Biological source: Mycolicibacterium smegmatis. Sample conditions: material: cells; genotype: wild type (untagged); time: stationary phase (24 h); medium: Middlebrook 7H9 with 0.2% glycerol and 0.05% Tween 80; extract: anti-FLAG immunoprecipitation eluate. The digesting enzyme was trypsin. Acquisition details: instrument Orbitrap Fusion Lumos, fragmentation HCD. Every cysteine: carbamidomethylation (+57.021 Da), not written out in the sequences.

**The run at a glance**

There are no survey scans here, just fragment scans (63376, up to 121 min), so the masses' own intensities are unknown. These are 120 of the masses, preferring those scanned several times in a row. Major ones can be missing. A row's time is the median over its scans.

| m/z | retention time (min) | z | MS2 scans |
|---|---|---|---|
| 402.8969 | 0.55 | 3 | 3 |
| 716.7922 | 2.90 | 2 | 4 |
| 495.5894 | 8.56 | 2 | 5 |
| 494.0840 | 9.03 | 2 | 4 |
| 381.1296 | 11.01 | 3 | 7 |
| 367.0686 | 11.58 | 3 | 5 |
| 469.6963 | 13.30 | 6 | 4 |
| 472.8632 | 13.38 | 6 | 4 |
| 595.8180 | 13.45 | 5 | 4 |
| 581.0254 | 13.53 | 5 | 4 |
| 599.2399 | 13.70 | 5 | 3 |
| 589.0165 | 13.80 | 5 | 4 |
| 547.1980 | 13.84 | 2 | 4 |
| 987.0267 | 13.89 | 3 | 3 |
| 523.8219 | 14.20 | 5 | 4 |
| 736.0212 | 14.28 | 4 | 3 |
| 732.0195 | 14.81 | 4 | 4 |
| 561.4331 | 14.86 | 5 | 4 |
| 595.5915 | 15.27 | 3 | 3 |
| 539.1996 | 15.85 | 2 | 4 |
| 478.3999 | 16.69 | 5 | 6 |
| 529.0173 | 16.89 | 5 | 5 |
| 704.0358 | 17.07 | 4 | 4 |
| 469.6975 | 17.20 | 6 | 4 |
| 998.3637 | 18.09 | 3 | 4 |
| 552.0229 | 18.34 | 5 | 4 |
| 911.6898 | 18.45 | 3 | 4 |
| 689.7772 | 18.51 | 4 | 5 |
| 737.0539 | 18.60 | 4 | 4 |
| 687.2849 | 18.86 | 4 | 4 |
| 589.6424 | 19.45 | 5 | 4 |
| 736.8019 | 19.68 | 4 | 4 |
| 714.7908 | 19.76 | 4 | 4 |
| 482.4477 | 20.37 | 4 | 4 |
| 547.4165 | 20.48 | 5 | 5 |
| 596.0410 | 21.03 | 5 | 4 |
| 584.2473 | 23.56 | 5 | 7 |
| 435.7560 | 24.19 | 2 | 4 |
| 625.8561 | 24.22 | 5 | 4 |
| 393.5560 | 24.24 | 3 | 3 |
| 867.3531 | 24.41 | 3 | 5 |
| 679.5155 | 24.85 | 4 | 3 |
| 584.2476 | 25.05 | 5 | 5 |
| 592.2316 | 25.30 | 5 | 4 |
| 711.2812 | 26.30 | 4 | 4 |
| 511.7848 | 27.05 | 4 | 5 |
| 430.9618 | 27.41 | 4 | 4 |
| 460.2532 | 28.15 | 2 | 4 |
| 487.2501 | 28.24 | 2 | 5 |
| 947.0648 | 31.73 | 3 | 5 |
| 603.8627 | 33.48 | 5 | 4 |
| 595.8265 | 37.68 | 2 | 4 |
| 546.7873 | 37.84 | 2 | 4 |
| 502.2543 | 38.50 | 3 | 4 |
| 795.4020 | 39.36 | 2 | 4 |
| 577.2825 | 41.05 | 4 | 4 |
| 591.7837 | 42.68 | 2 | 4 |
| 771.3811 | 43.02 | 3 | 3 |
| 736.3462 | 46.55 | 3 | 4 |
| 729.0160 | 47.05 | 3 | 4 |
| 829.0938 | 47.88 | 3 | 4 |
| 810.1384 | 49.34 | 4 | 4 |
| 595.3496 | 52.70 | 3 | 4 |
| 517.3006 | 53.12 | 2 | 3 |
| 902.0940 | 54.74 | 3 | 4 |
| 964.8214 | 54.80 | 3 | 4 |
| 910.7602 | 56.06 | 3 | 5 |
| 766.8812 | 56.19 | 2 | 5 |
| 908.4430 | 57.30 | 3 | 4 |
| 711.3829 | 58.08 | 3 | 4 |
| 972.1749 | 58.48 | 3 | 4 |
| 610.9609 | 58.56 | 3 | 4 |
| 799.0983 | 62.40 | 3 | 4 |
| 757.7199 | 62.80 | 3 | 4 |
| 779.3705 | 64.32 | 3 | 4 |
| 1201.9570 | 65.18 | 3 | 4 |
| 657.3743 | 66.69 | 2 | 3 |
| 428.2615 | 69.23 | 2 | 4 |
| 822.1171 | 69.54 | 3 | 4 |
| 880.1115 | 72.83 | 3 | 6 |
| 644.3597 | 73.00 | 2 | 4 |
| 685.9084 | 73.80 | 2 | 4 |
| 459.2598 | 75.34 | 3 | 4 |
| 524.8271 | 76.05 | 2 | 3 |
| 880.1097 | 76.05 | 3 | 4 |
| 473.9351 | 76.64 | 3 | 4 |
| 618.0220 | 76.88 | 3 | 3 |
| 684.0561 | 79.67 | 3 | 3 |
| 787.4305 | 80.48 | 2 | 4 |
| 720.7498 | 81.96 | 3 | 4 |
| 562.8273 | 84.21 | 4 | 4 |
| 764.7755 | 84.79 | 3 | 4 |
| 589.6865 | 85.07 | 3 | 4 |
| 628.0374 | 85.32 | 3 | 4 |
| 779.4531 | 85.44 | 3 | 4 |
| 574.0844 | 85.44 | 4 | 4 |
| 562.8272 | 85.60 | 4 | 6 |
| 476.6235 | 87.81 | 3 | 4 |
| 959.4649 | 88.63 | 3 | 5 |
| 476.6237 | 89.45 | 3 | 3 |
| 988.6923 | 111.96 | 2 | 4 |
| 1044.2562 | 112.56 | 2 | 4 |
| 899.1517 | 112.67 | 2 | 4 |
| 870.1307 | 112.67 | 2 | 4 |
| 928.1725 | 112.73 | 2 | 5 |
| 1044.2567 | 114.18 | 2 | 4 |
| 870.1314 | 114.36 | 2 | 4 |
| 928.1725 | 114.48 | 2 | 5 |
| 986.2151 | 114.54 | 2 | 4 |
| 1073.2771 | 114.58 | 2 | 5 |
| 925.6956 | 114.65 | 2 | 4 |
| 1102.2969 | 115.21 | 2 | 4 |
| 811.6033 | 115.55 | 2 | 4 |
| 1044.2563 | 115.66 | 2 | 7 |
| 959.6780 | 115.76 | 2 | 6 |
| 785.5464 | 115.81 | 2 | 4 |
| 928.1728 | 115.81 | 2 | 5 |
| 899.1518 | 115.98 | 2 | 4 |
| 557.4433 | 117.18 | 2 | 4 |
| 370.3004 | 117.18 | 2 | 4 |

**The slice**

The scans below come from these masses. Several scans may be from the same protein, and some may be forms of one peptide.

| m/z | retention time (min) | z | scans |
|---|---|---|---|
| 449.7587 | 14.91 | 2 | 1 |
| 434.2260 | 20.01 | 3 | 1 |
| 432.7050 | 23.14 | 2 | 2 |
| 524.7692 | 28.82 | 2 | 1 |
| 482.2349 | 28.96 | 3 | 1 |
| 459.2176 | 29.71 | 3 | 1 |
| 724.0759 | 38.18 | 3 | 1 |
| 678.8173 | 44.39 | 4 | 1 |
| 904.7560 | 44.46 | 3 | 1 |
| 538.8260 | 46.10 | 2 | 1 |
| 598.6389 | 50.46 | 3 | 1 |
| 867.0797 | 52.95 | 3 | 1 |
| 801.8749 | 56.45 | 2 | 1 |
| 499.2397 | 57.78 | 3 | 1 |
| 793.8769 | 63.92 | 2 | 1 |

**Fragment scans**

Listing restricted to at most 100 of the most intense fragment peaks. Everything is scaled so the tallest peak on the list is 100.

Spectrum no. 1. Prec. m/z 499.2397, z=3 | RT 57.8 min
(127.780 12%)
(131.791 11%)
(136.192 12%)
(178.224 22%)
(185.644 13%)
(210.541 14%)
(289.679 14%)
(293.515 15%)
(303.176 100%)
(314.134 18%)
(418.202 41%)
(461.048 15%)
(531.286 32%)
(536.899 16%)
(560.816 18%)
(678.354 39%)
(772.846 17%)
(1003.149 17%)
Peptide matches: {"LDPSEFEFLDQR": "90%"}
Protein: Monooxygenase (MSMEG_1030, A0QR91)
Ion assignments:
303.176	y2
314.134	internal PSE
418.202	y3
531.286	y4
678.354	y5

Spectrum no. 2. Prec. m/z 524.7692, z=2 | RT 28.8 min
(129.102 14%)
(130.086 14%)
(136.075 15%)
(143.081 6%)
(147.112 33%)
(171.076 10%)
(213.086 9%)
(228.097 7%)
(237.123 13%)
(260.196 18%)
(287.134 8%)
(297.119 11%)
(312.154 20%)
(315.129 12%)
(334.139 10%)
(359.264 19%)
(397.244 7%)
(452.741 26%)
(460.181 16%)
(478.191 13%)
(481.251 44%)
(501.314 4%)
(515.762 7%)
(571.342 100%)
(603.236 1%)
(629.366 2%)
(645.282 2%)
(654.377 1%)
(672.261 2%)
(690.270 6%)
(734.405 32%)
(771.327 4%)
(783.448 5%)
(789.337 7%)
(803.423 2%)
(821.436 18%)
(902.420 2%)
Peptide matches: {"NAEMTELIK": "30%"}
Protein: Periplasmic binding protein (MSMEG_0438, A0QPL3), if the peptide is right
Ion assignments:
129.102	y1-H2O
130.086	y1-NH3
147.112	y1
260.196	y2
287.134	a3
297.119	b3-H2O
315.129	b3
515.762	parent-H2O 2+
734.405	y6
771.327	b7-H2O
789.337	b7
902.420	b8

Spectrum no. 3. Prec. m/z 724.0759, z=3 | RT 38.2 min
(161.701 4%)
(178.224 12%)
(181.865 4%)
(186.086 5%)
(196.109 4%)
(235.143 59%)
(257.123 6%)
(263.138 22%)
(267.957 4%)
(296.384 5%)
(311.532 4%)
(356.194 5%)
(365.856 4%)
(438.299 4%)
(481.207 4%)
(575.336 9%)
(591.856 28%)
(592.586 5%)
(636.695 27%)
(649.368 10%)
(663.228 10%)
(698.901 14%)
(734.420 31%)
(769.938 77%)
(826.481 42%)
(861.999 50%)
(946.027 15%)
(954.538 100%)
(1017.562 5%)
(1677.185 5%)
Peptide matches: {"YVGQAIAAVDKAGAAALAPTRR": "90%"}
Protein: Monooxygenase (MSMEG_1030, A0QR91)
Ion assignments:
186.086	internal GQ
235.143	a2
257.123	internal GQA
263.138	b2
356.194	internal VGQA
591.856	y12 2+
636.695	y20 3+
649.368	y13 2+
698.901	y14 2+
734.420	y15 2+
769.938	y16 2+
826.481	y17 2+
861.999	y18 2+
946.027	y20-NH3 2+
954.538	y20 2+

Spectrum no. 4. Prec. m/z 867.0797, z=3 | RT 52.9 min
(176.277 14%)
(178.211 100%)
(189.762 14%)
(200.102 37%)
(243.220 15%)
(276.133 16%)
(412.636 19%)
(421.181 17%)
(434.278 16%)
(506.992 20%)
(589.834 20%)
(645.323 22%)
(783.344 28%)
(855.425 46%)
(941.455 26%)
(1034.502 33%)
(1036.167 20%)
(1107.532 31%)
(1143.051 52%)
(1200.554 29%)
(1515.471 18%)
Peptide matches: {"AQDAFNAELQRDLSGTVFNTGGCK": "90%"}
Protein: Monooxygenase (MSMEG_1030, A0QR91)
Ion assignments:
200.102	b2
421.181	y4
783.344	y7
941.455	y17 2+
1107.532	y20 2+
1143.051	y21 2+
1200.554	y22 2+

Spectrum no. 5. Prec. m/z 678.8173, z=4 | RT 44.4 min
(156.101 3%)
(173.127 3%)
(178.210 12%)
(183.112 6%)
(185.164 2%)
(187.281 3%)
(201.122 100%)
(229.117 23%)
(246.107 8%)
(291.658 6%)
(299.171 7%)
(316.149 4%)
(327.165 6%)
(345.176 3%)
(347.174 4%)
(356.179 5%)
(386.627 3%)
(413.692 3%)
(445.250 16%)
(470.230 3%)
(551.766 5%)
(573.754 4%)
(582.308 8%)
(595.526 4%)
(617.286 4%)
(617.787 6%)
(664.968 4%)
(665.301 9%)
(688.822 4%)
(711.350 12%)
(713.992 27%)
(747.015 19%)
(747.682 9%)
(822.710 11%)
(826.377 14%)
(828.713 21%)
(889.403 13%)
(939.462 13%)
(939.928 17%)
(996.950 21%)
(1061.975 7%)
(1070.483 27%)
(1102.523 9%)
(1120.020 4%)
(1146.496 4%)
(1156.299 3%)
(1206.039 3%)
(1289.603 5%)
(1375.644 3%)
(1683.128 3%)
Peptide matches: {"DLSGTVFNTGGCKSWYLDEHGVNR": "99%"}
Protein: Monooxygenase (MSMEG_1030, A0QR91)
Ion assignments:
201.122	a2
229.117	b2
246.107	internal SGT
291.658	y5 2+
316.149	b3
345.176	internal SGTV
347.174	y6-H2O 2+
356.179	y6 2+
413.692	y7 2+
445.250	y4
470.230	y8 2+
551.766	y9 2+
582.308	y5
664.968	y17 3+
665.301	y17 3+ M+1
711.350	y6
713.992	y18 3+
747.015	y19 3+
826.377	y7
828.713	y22 3+
889.403	y15 2+
939.462	y8
939.928	y16 2+
996.950	y17 2+
1061.975	y18-NH3 2+
1070.483	y18 2+
1102.523	y9
1120.020	y19 2+
1375.644	y11

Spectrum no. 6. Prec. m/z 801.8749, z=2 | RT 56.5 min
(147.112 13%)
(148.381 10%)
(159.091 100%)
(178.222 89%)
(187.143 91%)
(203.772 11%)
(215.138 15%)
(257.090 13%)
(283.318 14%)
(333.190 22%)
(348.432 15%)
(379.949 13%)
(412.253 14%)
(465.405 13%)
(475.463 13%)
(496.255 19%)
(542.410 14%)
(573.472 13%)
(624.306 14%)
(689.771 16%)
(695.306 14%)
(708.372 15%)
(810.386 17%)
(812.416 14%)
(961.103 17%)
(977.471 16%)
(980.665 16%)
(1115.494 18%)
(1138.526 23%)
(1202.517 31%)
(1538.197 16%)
Peptide matches: {"TLWSGM[Oxidation]TWQYWK": "99%"}
Protein: Monooxygenase (MSMEG_1030, A0QR91)
Ion assignments:
147.112	y1
159.091	immonium W
187.143	a2
215.138	b2
333.190	y2
496.255	y3
624.306	y4
810.386	y5
1115.494	y8
1138.526	y9-CH4SO
1202.517	y9

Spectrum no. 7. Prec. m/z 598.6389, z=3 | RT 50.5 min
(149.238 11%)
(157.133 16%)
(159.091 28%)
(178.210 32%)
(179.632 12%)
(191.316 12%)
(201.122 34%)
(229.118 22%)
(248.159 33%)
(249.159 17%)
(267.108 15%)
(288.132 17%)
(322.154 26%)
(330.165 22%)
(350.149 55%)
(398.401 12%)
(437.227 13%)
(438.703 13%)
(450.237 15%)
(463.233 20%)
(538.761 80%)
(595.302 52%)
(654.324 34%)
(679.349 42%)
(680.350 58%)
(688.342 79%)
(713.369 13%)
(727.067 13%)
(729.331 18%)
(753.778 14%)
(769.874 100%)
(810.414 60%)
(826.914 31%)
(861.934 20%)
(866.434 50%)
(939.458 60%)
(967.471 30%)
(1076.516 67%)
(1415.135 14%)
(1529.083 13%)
Peptide matches: {"AAIYWIHEGVGFAMTK": "99%"}
Protein: Monooxygenase (MSMEG_1030, A0QR91)
Ion assignments:
159.091	immonium W
248.159	y2
267.108	internal HE
322.154	internal YW-CO
350.149	internal YW
437.227	internal WIH
450.237	y4
463.233	internal IYW
538.761	y10 2+
595.302	y11 2+
654.324	y6
688.342	y12 2+
769.874	y13 2+
810.414	y8
861.934	y15 2+
939.458	y9
1076.516	y10

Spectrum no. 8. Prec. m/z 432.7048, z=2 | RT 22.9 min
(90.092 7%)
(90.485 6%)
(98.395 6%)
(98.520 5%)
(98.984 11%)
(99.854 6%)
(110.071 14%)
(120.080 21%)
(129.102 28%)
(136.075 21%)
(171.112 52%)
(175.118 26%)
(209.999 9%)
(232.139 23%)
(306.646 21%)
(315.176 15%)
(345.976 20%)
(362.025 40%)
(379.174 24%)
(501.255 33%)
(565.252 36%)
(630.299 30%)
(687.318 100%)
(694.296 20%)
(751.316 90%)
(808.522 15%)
Peptide matches: {"IGEWM[Oxidation]GR": "99%"}
Protein: Monooxygenase (MSMEG_1030, A0QR91)
Ion assignments:
171.112	b2
175.118	y1
232.139	y2
315.176	y3-CH4SO
379.174	y3
501.255	y4-CH4SO
565.252	y4
630.299	y5-CH4SO
687.318	y6-CH4SO
694.296	y5
751.316	y6

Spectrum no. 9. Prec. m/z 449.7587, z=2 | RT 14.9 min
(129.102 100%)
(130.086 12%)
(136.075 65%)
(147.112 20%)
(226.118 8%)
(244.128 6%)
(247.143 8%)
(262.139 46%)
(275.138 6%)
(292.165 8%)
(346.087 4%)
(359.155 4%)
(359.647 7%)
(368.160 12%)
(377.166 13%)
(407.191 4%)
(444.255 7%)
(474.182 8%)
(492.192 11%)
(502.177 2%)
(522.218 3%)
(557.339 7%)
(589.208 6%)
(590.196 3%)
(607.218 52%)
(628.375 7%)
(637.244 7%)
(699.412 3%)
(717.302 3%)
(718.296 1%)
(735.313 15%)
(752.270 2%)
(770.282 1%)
Peptide matches: {"AGAAALAPTR": "90%"}
Protein: Monooxygenase (MSMEG_1030, A0QR91)
Ion assignments:
444.255	y4
557.339	y5
628.375	y6
699.412	y7
Probably mixed in: TTDFGDDK, 2+, precursor 449.69. Ions: y1 147.112, y2 262.139, y3 377.166, b5 522.218, b6 637.244, b7 752.270

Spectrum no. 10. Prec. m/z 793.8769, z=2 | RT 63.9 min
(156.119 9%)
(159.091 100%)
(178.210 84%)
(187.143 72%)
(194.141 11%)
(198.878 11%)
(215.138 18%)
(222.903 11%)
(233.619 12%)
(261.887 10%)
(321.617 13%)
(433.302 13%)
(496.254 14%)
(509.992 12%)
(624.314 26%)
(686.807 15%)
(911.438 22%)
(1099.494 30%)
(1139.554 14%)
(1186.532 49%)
Compared with scan 6, the neutral mass is about 16.00 Da lighter. Shared peaks include that scan's b2, y3 and y4. Shifted by that mass: scan 6's y8 to 1099.494, y9 to 1186.532.
Peptide matches: {"TLWSGMTWQYWK": "99%"}
Protein: Monooxygenase (MSMEG_1030, A0QR91)
Ion assignments:
159.091	immonium W
187.143	a2
215.138	b2
496.254	y3
624.314	y4
686.807	y10 2+
911.438	y6
1099.494	y8
1186.532	y9

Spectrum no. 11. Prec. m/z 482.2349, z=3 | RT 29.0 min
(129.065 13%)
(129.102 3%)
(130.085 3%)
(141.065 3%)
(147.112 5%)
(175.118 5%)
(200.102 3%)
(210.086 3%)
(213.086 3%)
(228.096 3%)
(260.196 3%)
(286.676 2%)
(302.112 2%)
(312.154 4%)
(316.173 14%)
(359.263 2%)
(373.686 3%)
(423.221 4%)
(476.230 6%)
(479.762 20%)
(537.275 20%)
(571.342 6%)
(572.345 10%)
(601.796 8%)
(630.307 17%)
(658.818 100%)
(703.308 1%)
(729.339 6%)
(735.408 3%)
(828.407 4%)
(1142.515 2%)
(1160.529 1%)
Peptide matches: {"GAGGEDLVDRWNR": "99%"}
Protein: Monooxygenase (MSMEG_1030, A0QR91)
Ion assignments:
129.065	b2
175.118	y1
316.173	y4 2+
373.686	y5 2+
423.221	y6 2+
476.230	parent-H2O 3+
479.762	y7 2+
537.275	y8 2+
601.796	y9 2+
630.307	y10 2+
658.818	y11 2+
729.339	y5-NH3
828.407	y6-NH3

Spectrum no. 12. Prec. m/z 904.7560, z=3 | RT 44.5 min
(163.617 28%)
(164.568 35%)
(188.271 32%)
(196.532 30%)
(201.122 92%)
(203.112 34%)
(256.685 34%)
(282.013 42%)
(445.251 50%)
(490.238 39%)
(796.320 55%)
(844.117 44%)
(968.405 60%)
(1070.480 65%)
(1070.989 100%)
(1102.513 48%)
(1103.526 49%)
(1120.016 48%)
Same neutral mass as scan 5, in a different charge state and at about the same time. Recurring here: scan 5's y4, y9, y18 2+ and y19 2+.
Peptide matches: {"DLSGTVFNTGGCKSWYLDEHGVNR": "60%"}
Protein: Monooxygenase (MSMEG_1030, A0QR91), if the peptide is right
Ion assignments:
201.122	a2
445.251	y4
1070.480	y18 2+
1070.989	y18 2+ M+1
1102.513	y9
1103.526	y9 M+1
1120.016	y19 2+

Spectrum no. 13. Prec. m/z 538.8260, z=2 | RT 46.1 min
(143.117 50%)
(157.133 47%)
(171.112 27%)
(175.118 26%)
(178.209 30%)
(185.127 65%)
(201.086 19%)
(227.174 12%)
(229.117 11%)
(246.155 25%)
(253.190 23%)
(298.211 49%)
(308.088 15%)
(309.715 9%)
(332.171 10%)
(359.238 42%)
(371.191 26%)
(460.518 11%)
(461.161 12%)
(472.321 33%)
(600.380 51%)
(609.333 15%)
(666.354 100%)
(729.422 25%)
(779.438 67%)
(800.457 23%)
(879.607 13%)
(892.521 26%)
Peptide matches: {"ALLLGGTLYR": "95%"}
Protein: Periplasmic binding protein (MSMEG_0438, A0QPL3)
Ion assignments:
157.133	a2
175.118	y1
185.127	b2
227.174	internal LL
298.211	b3
609.333	y5
666.354	y6
779.438	y7
892.521	y8
Probably mixed in: AVEAIDSGAAEQLLAR, 3+, precursor 538.62. Ions: b2 171.112, y2 246.155, y3 359.238, b4 371.191, y4 472.321, y5 600.380, y6 729.422, y7 800.457

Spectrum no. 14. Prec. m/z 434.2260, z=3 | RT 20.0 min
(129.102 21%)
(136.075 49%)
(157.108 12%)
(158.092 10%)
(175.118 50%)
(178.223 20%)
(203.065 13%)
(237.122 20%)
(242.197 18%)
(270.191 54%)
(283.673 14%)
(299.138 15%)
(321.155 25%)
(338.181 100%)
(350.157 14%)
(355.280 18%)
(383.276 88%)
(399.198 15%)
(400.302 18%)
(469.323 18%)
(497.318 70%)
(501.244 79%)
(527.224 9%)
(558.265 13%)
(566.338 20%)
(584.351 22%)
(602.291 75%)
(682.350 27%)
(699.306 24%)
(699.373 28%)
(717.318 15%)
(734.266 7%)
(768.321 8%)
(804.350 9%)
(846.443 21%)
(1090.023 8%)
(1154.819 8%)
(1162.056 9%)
Peptide matches: {"RILNSDTYYR": "99%"}
Protein: Monooxygenase (MSMEG_1030, A0QR91)
Ion assignments:
136.075	immonium Y
157.108	y1-H2O
158.092	y1-NH3
175.118	y1
203.065	internal SD
242.197	a2
270.191	b2
283.673	b5-H2O 2+
321.155	y2-NH3
338.181	y2
350.157	y5-H2O 2+
355.280	a3
383.276	b3
469.323	a4
497.318	b4
501.244	y3
566.338	b5-H2O
584.351	b5
602.291	y4
682.350	b6-NH3
699.306	y5-H2O
699.373	b6
717.318	y5
804.350	y6

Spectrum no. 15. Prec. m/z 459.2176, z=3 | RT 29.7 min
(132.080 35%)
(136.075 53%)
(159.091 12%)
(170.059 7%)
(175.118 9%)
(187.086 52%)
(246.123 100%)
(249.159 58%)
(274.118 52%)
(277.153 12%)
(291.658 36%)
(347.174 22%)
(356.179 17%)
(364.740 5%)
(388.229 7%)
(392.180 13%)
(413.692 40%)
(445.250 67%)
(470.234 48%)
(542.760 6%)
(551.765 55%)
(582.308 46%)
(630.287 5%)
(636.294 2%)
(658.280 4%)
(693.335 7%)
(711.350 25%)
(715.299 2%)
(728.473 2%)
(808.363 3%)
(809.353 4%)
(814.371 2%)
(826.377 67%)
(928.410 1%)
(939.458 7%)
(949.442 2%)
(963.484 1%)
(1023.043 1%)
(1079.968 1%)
Against scan 5, the neutral mass is about 1336.61 Da lighter. Shared peaks include that scan's y5 2+, y6, y6 2+, y7, y7 2+, y8, y8 2+ and y9 2+.
Peptide matches: {"SWYLDEHGVNR": "99%"}
Protein: Monooxygenase (MSMEG_1030, A0QR91)
Ion assignments:
136.075	immonium Y
159.091	immonium W
175.118	y1
246.123	a2
249.159	internal YL-CO
274.118	b2
277.153	internal YL
291.658	y5 2+
347.174	y6-H2O 2+
356.179	y6 2+
388.229	y3
392.180	internal YLD
413.692	y7 2+
445.250	y4
470.234	y8 2+
542.760	y9-H2O 2+
551.765	y9 2+
582.308	y5
636.294	y10-NH3 2+
693.335	y6-H2O
711.350	y6
808.363	y7-H2O
809.353	y7-NH3
826.377	y7
939.458	y8

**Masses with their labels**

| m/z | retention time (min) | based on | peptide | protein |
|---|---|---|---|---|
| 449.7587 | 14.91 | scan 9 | AGAAALAPTR | Monooxygenase (A0QR91) |
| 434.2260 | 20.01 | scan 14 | RILNSDTYYR | Monooxygenase (A0QR91) |
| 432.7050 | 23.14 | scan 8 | IGEWM[Oxidation]GR | Monooxygenase (A0QR91) |
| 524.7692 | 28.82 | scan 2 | NAEMTELIK (only a guess) | Periplasmic binding protein (A0QPL3), if the peptide is right |
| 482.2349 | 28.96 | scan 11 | GAGGEDLVDRWNR | Monooxygenase (A0QR91) |
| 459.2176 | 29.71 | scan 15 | SWYLDEHGVNR | Monooxygenase (A0QR91) |
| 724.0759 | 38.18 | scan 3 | YVGQAIAAVDKAGAAALAPTRR | Monooxygenase (A0QR91) |
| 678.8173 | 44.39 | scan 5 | DLSGTVFNTGGCKSWYLDEHGVNR | Monooxygenase (A0QR91) |
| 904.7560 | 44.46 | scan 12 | DLSGTVFNTGGCKSWYLDEHGVNR (uncertain) | Monooxygenase (A0QR91), if the peptide is right |
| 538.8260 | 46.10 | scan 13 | ALLLGGTLYR | Periplasmic binding protein (A0QPL3) |
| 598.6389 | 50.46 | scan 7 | AAIYWIHEGVGFAMTK | Monooxygenase (A0QR91) |
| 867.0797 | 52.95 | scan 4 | AQDAFNAELQRDLSGTVFNTGGCK | Monooxygenase (A0QR91) |
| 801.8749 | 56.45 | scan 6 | TLWSGM[Oxidation]TWQYWK | Monooxygenase (A0QR91) |
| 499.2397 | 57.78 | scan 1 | LDPSEFEFLDQR | Monooxygenase (A0QR91) |
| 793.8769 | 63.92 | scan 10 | TLWSGMTWQYWK | Monooxygenase (A0QR91) |

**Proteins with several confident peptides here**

- Scans 1, 3, 4, 5, 6, 7, 8, 9, 10, 11, 14 and 15: 11 peptides of Monooxygenase (MSMEG_1030, A0QR91). These scans cover residues 239-254, 261-267, 293-302, 356-368, 410-478 and 483-494 of its 499 residues. Scan 12 may belong here too.